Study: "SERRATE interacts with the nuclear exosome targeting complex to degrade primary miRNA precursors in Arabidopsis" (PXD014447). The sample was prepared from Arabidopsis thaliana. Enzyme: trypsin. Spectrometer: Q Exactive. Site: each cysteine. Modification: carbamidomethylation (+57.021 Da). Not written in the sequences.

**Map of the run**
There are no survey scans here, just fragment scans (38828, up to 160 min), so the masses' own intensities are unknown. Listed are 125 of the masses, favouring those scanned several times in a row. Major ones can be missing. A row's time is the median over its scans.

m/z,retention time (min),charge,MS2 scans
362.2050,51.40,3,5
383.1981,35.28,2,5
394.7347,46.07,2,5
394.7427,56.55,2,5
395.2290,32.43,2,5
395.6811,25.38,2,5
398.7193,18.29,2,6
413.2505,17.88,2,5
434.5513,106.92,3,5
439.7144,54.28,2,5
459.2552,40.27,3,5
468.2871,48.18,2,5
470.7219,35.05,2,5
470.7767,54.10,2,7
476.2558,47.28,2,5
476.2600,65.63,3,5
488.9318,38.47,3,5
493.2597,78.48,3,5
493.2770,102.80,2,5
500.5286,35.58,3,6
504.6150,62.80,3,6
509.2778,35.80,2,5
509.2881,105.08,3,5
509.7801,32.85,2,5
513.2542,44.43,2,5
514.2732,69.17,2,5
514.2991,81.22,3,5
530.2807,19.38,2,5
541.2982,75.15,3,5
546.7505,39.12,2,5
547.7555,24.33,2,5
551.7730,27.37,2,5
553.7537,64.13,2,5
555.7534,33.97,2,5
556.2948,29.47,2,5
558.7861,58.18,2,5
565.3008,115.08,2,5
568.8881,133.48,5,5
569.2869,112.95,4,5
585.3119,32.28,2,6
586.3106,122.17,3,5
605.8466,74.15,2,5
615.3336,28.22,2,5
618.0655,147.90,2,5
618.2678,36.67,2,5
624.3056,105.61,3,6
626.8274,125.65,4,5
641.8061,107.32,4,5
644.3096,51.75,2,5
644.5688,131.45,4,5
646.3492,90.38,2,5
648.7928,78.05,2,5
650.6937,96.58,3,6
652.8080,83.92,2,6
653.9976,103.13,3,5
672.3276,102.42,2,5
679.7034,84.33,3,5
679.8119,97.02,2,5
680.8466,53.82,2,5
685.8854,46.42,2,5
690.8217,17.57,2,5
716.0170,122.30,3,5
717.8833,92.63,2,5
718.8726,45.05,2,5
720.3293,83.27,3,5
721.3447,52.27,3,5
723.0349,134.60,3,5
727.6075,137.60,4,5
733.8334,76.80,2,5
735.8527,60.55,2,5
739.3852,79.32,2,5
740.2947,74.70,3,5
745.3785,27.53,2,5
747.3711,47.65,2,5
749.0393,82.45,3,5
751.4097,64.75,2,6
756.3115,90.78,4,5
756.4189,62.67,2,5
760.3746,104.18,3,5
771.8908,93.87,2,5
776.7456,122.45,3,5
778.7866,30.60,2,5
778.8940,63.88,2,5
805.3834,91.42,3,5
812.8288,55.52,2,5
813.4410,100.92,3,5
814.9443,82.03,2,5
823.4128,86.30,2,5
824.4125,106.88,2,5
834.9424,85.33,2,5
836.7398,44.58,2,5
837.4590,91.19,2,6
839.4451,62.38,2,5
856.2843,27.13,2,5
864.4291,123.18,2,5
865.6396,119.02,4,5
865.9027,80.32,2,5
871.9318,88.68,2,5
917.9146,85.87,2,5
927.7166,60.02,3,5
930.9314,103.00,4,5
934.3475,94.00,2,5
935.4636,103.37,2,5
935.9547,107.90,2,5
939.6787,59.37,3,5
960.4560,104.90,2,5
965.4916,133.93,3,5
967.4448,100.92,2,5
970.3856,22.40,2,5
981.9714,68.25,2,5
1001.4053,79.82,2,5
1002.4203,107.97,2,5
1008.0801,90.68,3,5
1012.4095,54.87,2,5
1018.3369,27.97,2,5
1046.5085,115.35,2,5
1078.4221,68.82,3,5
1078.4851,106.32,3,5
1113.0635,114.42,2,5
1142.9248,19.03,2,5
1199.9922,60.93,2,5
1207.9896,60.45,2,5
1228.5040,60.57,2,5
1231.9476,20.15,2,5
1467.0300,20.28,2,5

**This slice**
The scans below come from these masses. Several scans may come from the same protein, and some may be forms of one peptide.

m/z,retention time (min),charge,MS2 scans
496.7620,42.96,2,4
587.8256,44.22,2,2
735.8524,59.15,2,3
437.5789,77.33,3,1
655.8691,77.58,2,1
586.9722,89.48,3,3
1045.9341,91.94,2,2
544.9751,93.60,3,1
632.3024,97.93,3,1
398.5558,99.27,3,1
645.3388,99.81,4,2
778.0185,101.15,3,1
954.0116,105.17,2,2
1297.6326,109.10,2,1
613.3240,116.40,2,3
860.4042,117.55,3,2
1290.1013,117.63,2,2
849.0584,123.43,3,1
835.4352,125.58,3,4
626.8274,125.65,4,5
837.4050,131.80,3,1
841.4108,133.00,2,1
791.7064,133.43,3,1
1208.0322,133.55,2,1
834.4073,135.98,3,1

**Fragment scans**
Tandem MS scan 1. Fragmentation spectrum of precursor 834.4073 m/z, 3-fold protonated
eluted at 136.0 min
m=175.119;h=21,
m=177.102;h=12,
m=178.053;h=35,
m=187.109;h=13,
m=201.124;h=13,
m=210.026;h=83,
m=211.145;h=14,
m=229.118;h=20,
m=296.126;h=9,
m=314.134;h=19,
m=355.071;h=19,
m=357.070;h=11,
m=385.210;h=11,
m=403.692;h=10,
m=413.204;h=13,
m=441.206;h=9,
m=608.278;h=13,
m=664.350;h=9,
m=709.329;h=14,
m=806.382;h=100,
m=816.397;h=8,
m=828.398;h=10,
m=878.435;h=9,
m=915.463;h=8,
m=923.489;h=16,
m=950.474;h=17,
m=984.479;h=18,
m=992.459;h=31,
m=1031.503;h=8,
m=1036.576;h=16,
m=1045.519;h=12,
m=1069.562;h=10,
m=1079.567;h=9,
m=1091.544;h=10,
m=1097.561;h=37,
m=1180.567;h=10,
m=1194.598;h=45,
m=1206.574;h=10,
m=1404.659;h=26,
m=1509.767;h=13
Fragment ions:
  175.119 y1
  211.145 internal LP
  296.126 y6-NH3^2
  314.134 internal PTD
  403.692 y8^2
  413.204 internal PTDV
  441.206 b4
  608.278 y6
  709.329 y7
  806.382 y8
  828.398 precursor-H2O^3
  984.479 b9
  992.459 y9
  1079.567 b10-H2O
  1091.544 y10
  1097.561 b10
  1194.598 b11
  1206.574 y11
  1404.659 y13
  1509.767 b14
What it could be:
1. TTHTPEFLGLPTDVWPTGGGFDR	secure, 99%

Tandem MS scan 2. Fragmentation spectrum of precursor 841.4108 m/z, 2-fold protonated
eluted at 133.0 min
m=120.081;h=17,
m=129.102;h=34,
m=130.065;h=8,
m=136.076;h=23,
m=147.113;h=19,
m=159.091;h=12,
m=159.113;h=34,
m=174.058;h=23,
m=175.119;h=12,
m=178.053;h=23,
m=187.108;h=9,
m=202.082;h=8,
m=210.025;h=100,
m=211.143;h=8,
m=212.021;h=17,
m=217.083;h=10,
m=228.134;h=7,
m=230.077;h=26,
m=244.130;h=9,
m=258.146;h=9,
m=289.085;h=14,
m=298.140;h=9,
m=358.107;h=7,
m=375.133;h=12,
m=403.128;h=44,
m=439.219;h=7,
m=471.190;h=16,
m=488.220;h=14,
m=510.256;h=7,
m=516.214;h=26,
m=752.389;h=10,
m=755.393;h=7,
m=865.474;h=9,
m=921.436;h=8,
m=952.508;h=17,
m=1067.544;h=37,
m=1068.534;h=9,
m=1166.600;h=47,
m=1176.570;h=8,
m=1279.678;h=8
Fragment ions:
  129.102 y1-H2O
  136.076 Imm-Y
  147.113 y1
  174.058 b1
  202.082 internal DN-CO
  228.134 internal NI
  230.077 internal DN
  258.146 y2-H2O
  289.085 b2
  375.133 a3
  403.128 b3
  439.219 y3
  488.220 a4
  510.256 y4
  516.214 b4
  752.389 y6
  865.474 y7
  952.508 y8
  1067.544 y9
  1166.600 y10
  1279.678 y11
What it could be:
1. [Acetyl]-MDNIVDSLNKAYEK	secure, 99%

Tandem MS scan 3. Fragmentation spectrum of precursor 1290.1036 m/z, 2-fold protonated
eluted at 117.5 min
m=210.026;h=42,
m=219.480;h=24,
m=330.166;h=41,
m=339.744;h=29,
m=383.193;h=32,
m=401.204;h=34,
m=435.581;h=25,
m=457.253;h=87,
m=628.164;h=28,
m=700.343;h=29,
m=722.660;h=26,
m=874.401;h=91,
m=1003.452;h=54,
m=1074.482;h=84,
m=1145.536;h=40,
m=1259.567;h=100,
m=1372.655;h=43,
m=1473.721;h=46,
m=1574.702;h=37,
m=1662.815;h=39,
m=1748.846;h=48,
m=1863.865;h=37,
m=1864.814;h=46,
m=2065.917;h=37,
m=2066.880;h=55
Fragment ions:
  330.166 internal LSE
  383.193 b4-H2O
  401.204 b4
  457.253 y5
  700.343 y8
  874.401 y10
  1003.452 y11
  1074.482 y12
  1145.536 y13
  1259.567 y14
  1372.655 y15
  1473.721 y16
  1748.846 y19
  1863.865 y20
  2065.917 y22
What it could be:
1. ALSELAMDSSTTLNAAESSAGDGAGPR	probable, 90%

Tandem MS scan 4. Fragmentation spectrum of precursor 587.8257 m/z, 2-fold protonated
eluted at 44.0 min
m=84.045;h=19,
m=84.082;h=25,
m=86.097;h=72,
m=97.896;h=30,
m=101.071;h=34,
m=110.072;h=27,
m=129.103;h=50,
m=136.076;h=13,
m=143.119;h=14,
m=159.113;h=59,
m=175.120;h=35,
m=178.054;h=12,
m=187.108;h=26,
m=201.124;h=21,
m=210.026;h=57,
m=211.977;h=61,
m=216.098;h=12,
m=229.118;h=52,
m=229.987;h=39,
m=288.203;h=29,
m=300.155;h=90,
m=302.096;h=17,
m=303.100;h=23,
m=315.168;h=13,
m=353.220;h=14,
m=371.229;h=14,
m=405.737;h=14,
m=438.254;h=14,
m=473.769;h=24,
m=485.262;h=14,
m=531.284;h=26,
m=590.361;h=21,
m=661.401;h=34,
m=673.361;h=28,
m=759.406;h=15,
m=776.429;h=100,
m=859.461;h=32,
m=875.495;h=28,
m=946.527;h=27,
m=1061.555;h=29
Fragment ions:
  84.082 Imm-K-NH3
  86.097 Imm-L/I
  175.120 y1
  201.124 a2
  229.118 b2
  300.155 b3
  438.254 y8^2
  473.769 y9^2
  531.284 y10^2
  590.361 y5
  661.401 y6
  759.406 y7-NH3
  776.429 y7
  875.495 y8
  946.527 y9
  1061.555 y10
What it could be:
1. IDAVDASTVKR	secure, 99%

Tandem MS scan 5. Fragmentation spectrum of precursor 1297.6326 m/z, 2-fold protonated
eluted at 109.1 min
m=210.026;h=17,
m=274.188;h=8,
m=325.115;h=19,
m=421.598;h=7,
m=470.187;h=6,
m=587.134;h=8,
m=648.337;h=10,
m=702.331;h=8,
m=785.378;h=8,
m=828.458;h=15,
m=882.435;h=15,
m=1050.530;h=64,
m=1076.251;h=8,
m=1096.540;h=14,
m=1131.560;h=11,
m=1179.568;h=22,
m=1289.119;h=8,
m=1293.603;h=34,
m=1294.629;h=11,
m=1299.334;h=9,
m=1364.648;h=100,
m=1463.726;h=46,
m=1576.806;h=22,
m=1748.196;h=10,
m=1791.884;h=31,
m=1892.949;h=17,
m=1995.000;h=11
Fragment ions:
  274.188 y2
  648.337 y6
  702.331 b7
  785.378 b8-H2O
  882.435 y8
  1050.530 y10
  1096.540 y21^2
  1131.560 b11
  1179.568 y11
  1289.119 precursor-NH3^2
  1293.603 y12
  1364.648 y13
  1463.726 y14
  1576.806 y15
  1791.884 y17
  1892.949 y18
What it could be:
1. LSSDPTTTSQLVANEPASFTGSEVR	secure, 99%

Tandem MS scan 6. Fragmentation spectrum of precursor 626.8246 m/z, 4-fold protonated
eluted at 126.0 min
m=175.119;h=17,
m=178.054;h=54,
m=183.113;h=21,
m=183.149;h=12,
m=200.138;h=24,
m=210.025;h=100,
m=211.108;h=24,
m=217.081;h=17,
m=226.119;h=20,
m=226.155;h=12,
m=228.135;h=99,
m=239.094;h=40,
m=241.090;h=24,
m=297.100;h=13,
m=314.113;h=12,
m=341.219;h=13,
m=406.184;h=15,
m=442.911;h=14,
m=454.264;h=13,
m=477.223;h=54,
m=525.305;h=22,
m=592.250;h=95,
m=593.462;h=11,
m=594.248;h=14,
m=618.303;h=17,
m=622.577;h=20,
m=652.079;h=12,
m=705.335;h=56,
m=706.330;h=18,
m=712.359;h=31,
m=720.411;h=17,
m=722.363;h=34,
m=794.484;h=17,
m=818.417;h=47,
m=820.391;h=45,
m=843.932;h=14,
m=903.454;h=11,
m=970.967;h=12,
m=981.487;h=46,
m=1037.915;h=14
Fragment ions:
  175.119 y1
  200.138 a2
  211.108 b2-NH3
  217.081 internal SE
  226.155 internal PK
  228.135 b2
  341.219 b3
  406.184 y3
  454.264 internal IPKD
  477.223 y4
  525.305 internal PKDLA
  592.250 y5
  622.577 precursor-NH3^4
  705.335 y6
  712.359 y12^2
  794.484 b7
  818.417 y7
  820.391 y14^2
  843.932 b15^2
  903.454 y16-H2O^2
  981.487 y8
What it could be:
1. LNIPKDLASEEANKYLIDACAR	secure, 99%

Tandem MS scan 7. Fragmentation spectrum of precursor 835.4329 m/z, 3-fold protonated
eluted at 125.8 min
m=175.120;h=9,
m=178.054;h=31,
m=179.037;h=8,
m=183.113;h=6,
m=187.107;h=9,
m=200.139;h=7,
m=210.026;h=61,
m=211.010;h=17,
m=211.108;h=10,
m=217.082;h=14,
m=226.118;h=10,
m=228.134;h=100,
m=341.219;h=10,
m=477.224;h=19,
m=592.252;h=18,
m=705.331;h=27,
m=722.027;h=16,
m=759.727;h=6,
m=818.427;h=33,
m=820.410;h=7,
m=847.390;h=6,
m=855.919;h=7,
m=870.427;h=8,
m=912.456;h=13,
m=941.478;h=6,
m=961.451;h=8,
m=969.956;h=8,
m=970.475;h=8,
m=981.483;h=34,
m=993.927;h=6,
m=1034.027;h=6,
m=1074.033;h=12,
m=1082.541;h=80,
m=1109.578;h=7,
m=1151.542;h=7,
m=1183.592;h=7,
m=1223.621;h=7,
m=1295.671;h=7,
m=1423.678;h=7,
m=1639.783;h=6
The same neutral mass as scan 6, in a different charge state and at about the same time. Recurring here: scan 6's b2, b3, y1, y4, y5, y6, y7 and y8.
Fragment ions:
  175.120 y1
  200.139 a2
  211.108 b2-NH3
  217.082 internal SE
  228.134 b2
  341.219 b3
  477.224 y4
  592.252 y5
  705.331 y6
  722.027 y19^3
  759.727 y20^3
  818.427 y7
  847.390 y15-NH3^2
  855.919 y15^2
  912.456 y16^2
  961.451 y17-NH3^2
  969.956 y17^2
  981.483 y8
  1034.027 y18^2
  1074.033 y19-NH3^2
  1082.541 y19^2
  1109.578 y9
  1223.621 y10
  1639.783 y14
What it could be:
1. LNIPKDLASEEANKYLIDACAR	secure, 99%

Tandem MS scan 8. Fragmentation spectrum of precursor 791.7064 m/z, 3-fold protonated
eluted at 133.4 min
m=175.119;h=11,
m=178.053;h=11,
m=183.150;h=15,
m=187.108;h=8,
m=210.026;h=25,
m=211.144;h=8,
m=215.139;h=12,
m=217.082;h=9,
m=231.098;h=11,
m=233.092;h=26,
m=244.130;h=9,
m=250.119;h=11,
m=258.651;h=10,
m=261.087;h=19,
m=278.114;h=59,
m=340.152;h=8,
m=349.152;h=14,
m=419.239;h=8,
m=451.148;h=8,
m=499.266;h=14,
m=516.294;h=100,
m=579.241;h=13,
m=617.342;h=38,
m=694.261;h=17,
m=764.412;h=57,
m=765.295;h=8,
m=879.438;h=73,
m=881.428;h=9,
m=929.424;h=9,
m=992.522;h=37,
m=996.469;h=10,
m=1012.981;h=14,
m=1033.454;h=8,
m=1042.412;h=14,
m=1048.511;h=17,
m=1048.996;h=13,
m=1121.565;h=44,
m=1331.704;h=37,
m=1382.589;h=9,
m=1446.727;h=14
Fragment ions:
  175.119 y1
  183.150 internal PI-CO
  211.144 internal PI
  244.130 internal DK
  250.119 a2
  258.651 y4^2
  261.087 b2-NH3
  278.114 b2
  349.152 b3
  419.239 y3
  451.148 internal N[Deamidated]GYD
  499.266 y4-NH3
  516.294 y4
  617.342 y5
  764.412 y6
  879.438 y7
  992.522 y8
  1012.981 y17^2
  1042.412 b9
  1048.511 y18^2
  1121.565 y9
  1331.704 y11
  1446.727 y12
What it could be:
1. YNAN[Deamidated]GYDKDPIEIDFTPPFR	probable, 95%

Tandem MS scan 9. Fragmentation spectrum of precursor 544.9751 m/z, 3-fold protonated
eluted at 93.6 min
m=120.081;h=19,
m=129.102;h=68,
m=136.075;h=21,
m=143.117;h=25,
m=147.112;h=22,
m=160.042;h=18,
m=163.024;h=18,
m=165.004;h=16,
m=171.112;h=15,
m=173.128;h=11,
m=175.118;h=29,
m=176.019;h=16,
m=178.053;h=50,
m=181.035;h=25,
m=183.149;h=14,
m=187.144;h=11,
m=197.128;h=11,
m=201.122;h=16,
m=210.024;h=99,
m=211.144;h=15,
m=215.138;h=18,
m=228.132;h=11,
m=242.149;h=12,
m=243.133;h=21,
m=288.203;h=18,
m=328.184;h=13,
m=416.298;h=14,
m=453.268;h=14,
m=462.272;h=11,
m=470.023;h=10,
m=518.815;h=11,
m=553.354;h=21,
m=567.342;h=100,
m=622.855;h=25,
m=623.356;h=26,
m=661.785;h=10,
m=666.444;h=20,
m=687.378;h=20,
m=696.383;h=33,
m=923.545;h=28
Fragment ions:
  175.118 y1
  242.149 b3
  288.203 y2
  416.298 y3
  453.268 y7-H2O^2
  462.272 y7^2
  518.815 y8^2
  553.354 y4
  567.342 y9^2
  622.855 y10-H2O^2
  623.356 y10-H2O^2 13C
  666.444 y5
  687.378 y11-H2O^2
  696.383 y11^2
  923.545 y7
What it could be:
1. AGLEEPLEQIHKIR	secure, 99%

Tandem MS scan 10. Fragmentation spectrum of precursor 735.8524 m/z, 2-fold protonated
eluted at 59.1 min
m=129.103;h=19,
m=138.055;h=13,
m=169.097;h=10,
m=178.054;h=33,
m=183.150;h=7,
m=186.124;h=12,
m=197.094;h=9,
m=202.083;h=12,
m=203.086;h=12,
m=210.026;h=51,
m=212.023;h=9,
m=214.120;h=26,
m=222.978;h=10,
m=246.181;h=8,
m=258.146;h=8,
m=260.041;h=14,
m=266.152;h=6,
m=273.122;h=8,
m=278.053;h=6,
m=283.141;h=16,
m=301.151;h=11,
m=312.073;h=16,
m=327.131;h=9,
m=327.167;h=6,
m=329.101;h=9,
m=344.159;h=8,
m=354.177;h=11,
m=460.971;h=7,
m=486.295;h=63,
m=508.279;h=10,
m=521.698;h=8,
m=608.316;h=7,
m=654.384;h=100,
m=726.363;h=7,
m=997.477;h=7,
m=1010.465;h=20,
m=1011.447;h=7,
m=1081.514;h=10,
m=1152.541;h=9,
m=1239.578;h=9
Fragment ions: -
What it could be: not identified

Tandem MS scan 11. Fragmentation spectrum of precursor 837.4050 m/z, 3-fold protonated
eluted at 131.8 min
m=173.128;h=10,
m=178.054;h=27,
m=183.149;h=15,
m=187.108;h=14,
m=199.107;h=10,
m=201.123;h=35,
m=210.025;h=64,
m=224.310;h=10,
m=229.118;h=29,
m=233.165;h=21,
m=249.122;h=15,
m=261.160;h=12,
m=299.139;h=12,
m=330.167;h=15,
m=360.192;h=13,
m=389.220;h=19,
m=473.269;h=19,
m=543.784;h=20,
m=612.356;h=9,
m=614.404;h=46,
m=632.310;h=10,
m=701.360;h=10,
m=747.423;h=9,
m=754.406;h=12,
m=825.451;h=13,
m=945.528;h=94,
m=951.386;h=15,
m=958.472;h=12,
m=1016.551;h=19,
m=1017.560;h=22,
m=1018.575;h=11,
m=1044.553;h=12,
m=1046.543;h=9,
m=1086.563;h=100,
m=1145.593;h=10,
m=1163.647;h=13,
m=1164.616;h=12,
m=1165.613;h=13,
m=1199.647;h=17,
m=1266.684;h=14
Fragment ions:
  233.165 a2
  261.160 b2
  360.192 internal PYV
  389.220 b3
  543.784 y9^2
  614.404 y5
  951.386 b8
  1086.563 y9
  1199.647 y10
What it could be:
1. FLQMSDDNPYVIPEMDPTLRK isolated at M+1	uncertain, 55%
2. FLQMSDDN[Deamidated]PYVIPEMDPTLRK	outside chance, 35%
The extra dalton could be deamidation or an isotope peak.

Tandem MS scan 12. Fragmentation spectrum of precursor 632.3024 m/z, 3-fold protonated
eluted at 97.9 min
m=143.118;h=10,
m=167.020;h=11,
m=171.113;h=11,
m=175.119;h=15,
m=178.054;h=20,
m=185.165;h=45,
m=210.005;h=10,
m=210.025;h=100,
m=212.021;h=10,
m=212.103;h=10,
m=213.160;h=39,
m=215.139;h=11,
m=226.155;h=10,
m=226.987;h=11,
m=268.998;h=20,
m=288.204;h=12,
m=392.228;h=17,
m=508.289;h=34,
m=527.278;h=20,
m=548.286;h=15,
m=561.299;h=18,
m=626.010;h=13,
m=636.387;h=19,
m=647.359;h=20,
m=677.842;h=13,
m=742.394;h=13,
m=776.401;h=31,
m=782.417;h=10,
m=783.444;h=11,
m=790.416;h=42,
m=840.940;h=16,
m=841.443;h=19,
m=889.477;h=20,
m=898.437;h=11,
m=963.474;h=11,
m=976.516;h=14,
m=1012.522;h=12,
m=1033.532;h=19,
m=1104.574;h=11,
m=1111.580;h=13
Fragment ions:
  143.118 a2
  171.113 b2
  175.119 y1
  561.299 y9^2
  1104.574 y9-NH3
What it could be:
1. VACDQAEEFVESVKQR	uncertain, 60%

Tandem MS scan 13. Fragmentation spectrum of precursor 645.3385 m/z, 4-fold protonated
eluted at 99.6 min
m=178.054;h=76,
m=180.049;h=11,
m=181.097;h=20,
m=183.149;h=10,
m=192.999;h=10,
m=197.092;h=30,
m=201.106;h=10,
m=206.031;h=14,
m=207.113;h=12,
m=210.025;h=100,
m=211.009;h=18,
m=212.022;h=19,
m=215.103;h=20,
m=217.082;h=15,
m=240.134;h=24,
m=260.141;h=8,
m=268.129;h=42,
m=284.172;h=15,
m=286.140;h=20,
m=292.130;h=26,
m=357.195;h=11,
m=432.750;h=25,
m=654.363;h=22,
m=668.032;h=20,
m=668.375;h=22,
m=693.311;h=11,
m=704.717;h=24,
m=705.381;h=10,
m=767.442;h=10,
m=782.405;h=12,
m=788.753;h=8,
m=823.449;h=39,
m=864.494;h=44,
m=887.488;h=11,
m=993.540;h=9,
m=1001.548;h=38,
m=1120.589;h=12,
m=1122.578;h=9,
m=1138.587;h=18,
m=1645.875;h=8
Fragment ions:
  197.092 b2-H2O
  215.103 b2
  260.141 internal MK
  268.129 b3-H2O
  284.172 y2
  286.140 b3
  292.130 internal YQ
  357.195 internal PMK
  432.750 y7^2
  654.363 y5
  668.032 y18^3
  767.442 y6
  788.753 y21^3
  823.449 y15^2
  864.494 y7
  993.540 y8
  1001.548 y18^2
  1122.578 y9
  1138.587 y20-NH3^2
What it could be:
1. [Acetyl]-ATAYQPMKPGKAGLEEPLEQIHK	secure, 99%

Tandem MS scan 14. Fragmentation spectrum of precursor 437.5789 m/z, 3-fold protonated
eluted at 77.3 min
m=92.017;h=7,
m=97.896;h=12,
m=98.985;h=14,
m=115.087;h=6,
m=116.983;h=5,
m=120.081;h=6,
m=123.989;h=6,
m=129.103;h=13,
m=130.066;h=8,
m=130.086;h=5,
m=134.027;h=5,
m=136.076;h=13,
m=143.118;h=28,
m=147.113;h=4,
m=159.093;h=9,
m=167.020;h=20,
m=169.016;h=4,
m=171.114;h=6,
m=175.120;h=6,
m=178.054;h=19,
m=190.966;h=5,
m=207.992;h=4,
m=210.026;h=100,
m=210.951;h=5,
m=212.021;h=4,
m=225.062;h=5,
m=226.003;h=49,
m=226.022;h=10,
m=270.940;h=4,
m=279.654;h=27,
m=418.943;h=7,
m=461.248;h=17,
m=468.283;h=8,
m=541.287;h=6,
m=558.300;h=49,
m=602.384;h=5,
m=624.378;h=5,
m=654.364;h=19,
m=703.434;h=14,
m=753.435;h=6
Fragment ions:
  159.093 Imm-W
  175.120 y1
  279.654 y5^2
  461.248 y4
  468.283 b4
  558.300 y5
  654.364 b5
  753.435 b6
What it could be:
1. KPEIWVPGQTR	secure, 99%

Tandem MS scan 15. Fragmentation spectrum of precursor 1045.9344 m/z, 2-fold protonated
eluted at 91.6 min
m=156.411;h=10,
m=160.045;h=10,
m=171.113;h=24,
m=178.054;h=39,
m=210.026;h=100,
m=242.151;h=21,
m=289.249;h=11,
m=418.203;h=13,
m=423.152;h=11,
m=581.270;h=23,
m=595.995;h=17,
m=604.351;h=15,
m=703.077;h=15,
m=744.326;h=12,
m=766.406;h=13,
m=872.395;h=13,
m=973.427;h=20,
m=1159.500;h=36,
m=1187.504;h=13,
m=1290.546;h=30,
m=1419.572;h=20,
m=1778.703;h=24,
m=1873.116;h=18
Fragment ions:
  171.113 b2
  242.151 b3
  418.203 y3
  581.270 y4
  744.326 y5
  872.395 y6
  973.427 y7
  1159.500 y9
  1290.546 y10
  1419.572 y11
  1778.703 y14
What it could be:
1. AVAADDEEMDATQYYENR	secure, 99%

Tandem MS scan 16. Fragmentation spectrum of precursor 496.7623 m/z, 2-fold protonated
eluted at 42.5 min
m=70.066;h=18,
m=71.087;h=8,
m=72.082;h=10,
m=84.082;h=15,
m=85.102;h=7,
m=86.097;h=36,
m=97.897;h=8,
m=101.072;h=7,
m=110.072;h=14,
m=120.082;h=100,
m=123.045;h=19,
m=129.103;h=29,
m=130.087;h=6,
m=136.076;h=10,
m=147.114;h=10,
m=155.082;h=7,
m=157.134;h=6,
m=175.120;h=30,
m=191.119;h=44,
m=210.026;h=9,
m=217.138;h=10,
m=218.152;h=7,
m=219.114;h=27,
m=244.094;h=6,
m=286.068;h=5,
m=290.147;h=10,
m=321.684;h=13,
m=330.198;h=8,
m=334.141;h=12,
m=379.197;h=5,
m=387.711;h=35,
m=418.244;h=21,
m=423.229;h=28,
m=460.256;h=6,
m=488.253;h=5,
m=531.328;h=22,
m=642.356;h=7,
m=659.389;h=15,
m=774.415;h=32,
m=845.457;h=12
Fragment ions:
  84.082 Imm-K-NH3
  86.097 Imm-L/I
  101.072 Imm-Q
  120.082 Imm-F
  175.120 y1
  191.119 a2
  219.114 b2
  244.094 internal DQ
  290.147 y2
  321.684 y5-NH3^2
  330.198 y5^2
  334.141 b3
  379.197 y6-NH3^2
  387.711 y6^2
  418.244 y3
  423.229 y7^2
  488.253 precursor-NH3^2
  531.328 y4
  642.356 y5-NH3
  659.389 y5
  774.415 y6
  845.457 y7
What it could be:
1. FADQLKDR	secure, 99%

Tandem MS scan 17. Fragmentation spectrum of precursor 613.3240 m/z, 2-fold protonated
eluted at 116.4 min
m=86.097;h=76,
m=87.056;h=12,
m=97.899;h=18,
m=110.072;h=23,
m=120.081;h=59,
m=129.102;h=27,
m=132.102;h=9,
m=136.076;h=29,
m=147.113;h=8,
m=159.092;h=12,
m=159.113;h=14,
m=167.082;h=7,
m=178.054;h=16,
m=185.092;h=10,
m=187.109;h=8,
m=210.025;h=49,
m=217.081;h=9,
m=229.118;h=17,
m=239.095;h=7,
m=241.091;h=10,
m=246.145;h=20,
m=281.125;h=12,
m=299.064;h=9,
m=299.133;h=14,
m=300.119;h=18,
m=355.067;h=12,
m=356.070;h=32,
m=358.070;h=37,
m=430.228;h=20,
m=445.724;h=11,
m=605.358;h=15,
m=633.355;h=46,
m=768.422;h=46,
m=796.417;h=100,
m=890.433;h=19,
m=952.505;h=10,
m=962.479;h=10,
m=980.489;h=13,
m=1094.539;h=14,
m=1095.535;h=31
Fragment ions:
  86.097 Imm-L/I
  87.056 Imm-N
  120.081 Imm-F
  132.102 y1
  136.076 Imm-Y
  167.082 internal PS-H2O
  185.092 internal PS
  229.118 y2-NH3
  246.145 y2
  281.125 internal PSN-H2O
  299.133 internal PSN
  430.228 y4
  605.358 a5
  633.355 b5
  768.422 a6
  796.417 b6
  952.505 a8
  962.479 b8-H2O
  980.489 b8
  1094.539 b9
What it could be:
1. VRVFMYPSNI	probable, 90%

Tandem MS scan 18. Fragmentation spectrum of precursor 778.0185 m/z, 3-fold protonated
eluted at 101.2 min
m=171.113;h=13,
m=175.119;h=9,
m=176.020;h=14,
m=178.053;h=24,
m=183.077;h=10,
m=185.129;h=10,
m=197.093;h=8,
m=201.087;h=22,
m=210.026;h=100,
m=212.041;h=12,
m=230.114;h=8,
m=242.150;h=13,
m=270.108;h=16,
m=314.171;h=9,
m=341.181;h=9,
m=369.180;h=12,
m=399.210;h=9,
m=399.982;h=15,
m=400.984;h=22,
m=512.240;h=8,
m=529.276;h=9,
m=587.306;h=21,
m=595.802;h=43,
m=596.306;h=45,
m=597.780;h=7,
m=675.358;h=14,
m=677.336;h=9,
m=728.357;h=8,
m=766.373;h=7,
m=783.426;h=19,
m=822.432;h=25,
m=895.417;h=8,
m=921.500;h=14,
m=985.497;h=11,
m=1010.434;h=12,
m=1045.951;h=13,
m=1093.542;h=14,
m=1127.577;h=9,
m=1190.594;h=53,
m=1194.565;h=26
Compared with scan 15, this peptide measures about 241.18 Da heavier. Recurring here: that scan's b2 and b3. Shifted by that mass: that scan's y4 to 822.432 (y6 here), y5 to 985.497 (y7 here).
Fragment ions:
  171.113 b2
  242.150 b3
  766.373 y12^2
  822.432 y6
  895.417 y14^2
  985.497 y7
  1010.434 y16^2
  1045.951 y17^2
What it could be:
1. AVAADDEEMDATQYYENRLK	probable, 90%

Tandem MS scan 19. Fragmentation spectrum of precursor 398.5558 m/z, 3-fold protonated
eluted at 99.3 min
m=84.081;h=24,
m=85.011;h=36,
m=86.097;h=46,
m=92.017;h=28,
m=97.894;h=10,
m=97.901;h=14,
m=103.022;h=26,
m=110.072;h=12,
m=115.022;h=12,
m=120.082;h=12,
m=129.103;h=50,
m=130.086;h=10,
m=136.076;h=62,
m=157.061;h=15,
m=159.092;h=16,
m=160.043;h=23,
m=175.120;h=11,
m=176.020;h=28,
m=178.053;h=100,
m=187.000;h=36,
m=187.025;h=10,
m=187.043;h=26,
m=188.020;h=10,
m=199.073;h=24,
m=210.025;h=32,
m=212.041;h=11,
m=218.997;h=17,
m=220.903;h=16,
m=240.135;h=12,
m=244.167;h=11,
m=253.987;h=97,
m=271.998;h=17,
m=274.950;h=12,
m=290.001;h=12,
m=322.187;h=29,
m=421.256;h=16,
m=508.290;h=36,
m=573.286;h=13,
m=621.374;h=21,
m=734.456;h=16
Fragment ions:
  84.081 Imm-K-NH3
  86.097 Imm-L/I
  120.082 Imm-F
  175.120 y1
  322.187 y2
  421.256 y3
  508.290 y4
  573.286 b5
  621.374 y5
  734.456 y6
What it could be:
1. SDEKLLSVFR	secure, 99%

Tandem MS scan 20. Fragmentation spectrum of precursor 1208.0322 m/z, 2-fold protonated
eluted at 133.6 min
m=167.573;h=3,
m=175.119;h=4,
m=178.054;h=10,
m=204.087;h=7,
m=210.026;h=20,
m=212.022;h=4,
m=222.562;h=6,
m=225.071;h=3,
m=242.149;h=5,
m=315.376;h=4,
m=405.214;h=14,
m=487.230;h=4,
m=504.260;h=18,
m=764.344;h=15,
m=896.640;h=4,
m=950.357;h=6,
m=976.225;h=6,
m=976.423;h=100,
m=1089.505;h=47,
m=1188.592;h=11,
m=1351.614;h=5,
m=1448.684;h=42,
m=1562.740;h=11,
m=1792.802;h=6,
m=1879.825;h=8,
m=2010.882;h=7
Fragment ions:
  175.119 y1
  242.149 internal LQ
  405.214 b3
  487.230 y4-NH3
  504.260 y4
  764.344 y6
  950.357 b8-NH3
  976.423 y8
  1089.505 y9
  1188.592 y10
  1448.684 y12
  1562.740 y13
  1792.802 y15
  1879.825 y16
  2010.882 y17
What it could be:
1. YLQMSDDNPYVIPDMEPTMR	secure, 99%

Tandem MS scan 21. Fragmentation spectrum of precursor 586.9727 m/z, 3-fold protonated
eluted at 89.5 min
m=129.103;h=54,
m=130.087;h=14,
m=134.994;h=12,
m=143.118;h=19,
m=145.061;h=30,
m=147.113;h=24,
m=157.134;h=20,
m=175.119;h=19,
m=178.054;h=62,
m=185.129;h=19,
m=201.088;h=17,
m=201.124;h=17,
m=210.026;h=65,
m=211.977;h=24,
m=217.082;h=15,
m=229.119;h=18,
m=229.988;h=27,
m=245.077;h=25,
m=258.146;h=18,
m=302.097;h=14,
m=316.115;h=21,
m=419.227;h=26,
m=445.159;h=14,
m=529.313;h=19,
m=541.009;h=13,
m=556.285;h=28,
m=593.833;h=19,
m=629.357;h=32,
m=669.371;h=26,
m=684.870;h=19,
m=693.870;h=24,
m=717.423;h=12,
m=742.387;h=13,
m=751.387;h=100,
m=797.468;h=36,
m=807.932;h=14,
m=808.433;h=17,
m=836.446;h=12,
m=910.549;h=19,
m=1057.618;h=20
Fragment ions:
  129.103 y1-H2O
  130.087 y1-NH3
  145.061 b2
  147.113 y1
  201.088 internal EA
  201.124 y2-NH3
  217.082 internal DE-CO
  229.119 internal LD
  245.077 internal DE
  258.146 b3
  316.115 internal DEA
  419.227 y4
  445.159 internal DEAE
  529.313 y9^2
  556.285 y5
  593.833 y10^2
  629.357 y11^2
  669.371 y6
  684.870 y12-H2O^2
  693.870 y12^2
  742.387 y13-H2O^2
  751.387 y13^2
  797.468 y7
  807.932 y14^2
  808.433 y14^2 13C
  836.446 y15^2
  910.549 y8
  1057.618 y9
What it could be:
1. SGLDEAEFLKLHSNAK	secure, 99%

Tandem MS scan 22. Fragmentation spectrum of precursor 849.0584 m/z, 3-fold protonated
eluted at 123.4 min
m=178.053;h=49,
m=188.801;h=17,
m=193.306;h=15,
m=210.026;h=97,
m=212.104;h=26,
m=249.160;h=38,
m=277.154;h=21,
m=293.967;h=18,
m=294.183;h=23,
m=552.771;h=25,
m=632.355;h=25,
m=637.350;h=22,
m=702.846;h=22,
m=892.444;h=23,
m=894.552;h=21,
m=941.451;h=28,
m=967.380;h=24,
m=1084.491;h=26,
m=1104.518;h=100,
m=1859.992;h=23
Fragment ions:
  249.160 a2
  277.154 b2
  552.771 y9^2
  632.355 y5
  892.444 y7
  967.380 b8
  1104.518 y9
What it could be:
1. YLQMSDDNPYVIPDMEPTMRK isolated at M+2	favoured, 80%
2. YLQMSDDN[Deamidated]PYVIPDMEPTMRK isolated at M+1	outside chance, 5%
The extra dalton could be deamidation or an isotope peak.

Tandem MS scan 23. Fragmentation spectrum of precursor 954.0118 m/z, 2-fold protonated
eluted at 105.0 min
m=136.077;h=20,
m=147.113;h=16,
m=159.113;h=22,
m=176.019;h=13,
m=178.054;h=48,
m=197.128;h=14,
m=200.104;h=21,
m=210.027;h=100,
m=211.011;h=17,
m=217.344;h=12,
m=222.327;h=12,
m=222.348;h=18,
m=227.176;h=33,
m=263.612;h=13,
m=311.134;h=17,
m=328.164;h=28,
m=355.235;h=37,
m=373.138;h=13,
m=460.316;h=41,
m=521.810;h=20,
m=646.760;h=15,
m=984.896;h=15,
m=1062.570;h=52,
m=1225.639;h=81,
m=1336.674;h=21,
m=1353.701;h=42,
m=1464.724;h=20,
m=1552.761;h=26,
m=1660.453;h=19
Fragment ions:
  136.077 Imm-Y
  147.113 y1
  200.104 internal QA
  227.176 b2
  328.164 internal QAQ
  355.235 b3
  460.316 y4
  1062.570 y10
  1225.639 y11
  1336.674 y12-NH3
  1353.701 y12
  1464.724 y13-NH3
What it could be:
1. LLQAQQYSDTEAVTLVK	probable, 90%

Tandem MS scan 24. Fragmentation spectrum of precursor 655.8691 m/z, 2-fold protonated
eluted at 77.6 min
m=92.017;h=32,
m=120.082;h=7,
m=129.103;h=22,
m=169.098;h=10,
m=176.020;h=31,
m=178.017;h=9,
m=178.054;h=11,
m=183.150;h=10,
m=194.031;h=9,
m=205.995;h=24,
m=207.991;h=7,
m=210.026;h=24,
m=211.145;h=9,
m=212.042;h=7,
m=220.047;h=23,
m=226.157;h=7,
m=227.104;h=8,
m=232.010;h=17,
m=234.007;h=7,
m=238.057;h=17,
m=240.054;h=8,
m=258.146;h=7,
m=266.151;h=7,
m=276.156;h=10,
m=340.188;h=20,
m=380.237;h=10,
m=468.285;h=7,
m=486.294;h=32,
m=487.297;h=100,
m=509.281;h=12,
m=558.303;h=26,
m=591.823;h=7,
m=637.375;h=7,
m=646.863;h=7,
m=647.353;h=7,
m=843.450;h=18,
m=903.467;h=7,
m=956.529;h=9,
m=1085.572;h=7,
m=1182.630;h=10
Fragment ions:
  226.157 b2
  468.285 b4
  509.281 b9-H2O^2
  558.303 y5
  591.823 y10^2
  646.863 precursor-H2O^2
  647.353 precursor-NH3^2
  843.450 y7
  956.529 y8
  1085.572 y9
  1182.630 y10
What it could be:
1. KPEIWVPGQTR	probable, 90%

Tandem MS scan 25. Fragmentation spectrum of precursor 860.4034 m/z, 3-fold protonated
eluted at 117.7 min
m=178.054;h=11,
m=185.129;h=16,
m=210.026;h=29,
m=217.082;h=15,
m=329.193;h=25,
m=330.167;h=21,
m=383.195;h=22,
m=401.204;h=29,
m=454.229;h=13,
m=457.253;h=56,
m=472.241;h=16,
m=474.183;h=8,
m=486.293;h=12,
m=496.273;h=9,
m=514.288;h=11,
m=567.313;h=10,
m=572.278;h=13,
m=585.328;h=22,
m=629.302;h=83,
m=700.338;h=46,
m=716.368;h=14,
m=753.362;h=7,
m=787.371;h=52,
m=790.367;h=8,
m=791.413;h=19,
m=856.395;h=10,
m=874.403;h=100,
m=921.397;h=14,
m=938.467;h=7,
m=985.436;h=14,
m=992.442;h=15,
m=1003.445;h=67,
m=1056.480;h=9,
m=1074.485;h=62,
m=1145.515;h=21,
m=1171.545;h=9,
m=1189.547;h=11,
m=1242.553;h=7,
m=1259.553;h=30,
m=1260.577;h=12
Same neutral mass as scan 3, in a different charge state and at about the same time. Shared peaks include scan 3's b4, y5, y8, y10, y11, y12, y13 and y14.
Fragment ions:
  185.129 b2
  217.082 internal SE
  329.193 y3
  330.167 internal LSE
  383.195 b4-H2O
  401.204 b4
  457.253 y5
  486.293 a5
  496.273 b5-H2O
  514.288 b5
  567.313 b6-H2O
  572.278 y6
  585.328 b6
  629.302 y7
  700.338 y8
  716.368 b7
  787.371 y9
  856.395 y10-H2O
  874.403 y10
  985.436 y11-H2O
  1003.445 y11
  1056.480 y12-H2O
  1074.485 y12
  1145.515 y13
  1189.547 b12-H2O
  1259.553 y14
What it could be:
1. ALSELAMDSSTTLNAAESSAGDGAGPR	secure, 99%

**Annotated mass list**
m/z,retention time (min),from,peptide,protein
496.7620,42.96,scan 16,FADQLKDR,At3g11710
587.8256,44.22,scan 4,IDAVDASTVKR,MPPbeta
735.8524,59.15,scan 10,unassigned,-
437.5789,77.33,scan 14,KPEIWVPGQTR,At3g11710
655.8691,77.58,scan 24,KPEIWVPGQTR,At3g11710
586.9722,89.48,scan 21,SGLDEAEFLKLHSNAK,At3g11710
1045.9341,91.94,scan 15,AVAADDEEMDATQYYENR,At3g11710
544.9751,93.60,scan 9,AGLEEPLEQIHKIR,RPS20A
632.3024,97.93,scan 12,VACDQAEEFVESVKQR (uncertain),"MED32, if the peptide is right"
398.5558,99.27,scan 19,SDEKLLSVFR,MS1 (or a close relative)
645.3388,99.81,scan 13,[Acetyl]-ATAYQPMKPGKAGLEEPLEQIHK,RPS20A
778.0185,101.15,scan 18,AVAADDEEMDATQYYENRLK,At3g11710
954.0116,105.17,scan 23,LLQAQQYSDTEAVTLVK,SBT2.5
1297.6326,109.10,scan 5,LSSDPTTTSQLVANEPASFTGSEVR,MPPbeta
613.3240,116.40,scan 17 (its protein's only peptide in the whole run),VRVFMYPSNI,RPL35AA (or a close relative) (rests on one peptide)
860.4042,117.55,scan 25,ALSELAMDSSTTLNAAESSAGDGAGPR,At3g11710
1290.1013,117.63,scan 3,ALSELAMDSSTTLNAAESSAGDGAGPR,At3g11710
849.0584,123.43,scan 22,YLQMSDDNPYVIPDMEPTMRK isolated at M+2 (uncertain),"2-oxoglutarate dehydrogenase, mitochondrial (F4IWV2)"
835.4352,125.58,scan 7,LNIPKDLASEEANKYLIDACAR,At3g11710
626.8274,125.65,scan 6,LNIPKDLASEEANKYLIDACAR,At3g11710
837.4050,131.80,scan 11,FLQMSDDNPYVIPEMDPTLRK isolated at M+1 (uncertain),"a variant or close relative of 2-oxoglutarate dehydrogenase, mitochondrial (F4IWV2)"
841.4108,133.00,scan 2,[Acetyl]-MDNIVDSLNKAYEK,MED32
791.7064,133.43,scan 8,YNAN[Deamidated]GYDKDPIEIDFTPPFR,At3g11710
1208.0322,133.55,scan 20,YLQMSDDNPYVIPDMEPTMR,"2-oxoglutarate dehydrogenase, mitochondrial (F4IWV2)"
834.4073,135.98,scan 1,TTHTPEFLGLPTDVWPTGGGFDR,SBT2.5

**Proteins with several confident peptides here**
- Scans 1 and 23: 2 peptides of Subtilisin-like protease SBT2.5 (SBT2.5, O64481). These scans cover residues 127-149 and 638-654 of its 815 residues.
- Scans 3, 6, 7, 8, 14, 15, 16, 18, 21, 24 and 25: 8 peptides of Lysine--tRNA ligase, cytoplasmic (At3g11710, Q9ZPI1). These scans cover residues 11-37, 77-96, 177-192, 239-249, 409-428, 442-463 and 546-553 of its 626 residues.
- Scans 4 and 5: 2 peptides of Probable mitochondrial-processing peptidase subunit beta, mitochondrial (MPPbeta, Q42290). These scans cover residues 303-327 and 484-494 of its 531 residues.
- Scans 9 and 13: 2 peptides of Small ribosomal subunit protein uS10z/uS10x (RPS20A, P49200). These scans cover residues 2-26 of its 124 residues.
- Scans 11, 20 and 22: 3 peptides of 2-oxoglutarate dehydrogenase, mitochondrial (At3g55410, F4IWV2) or of its close relatives.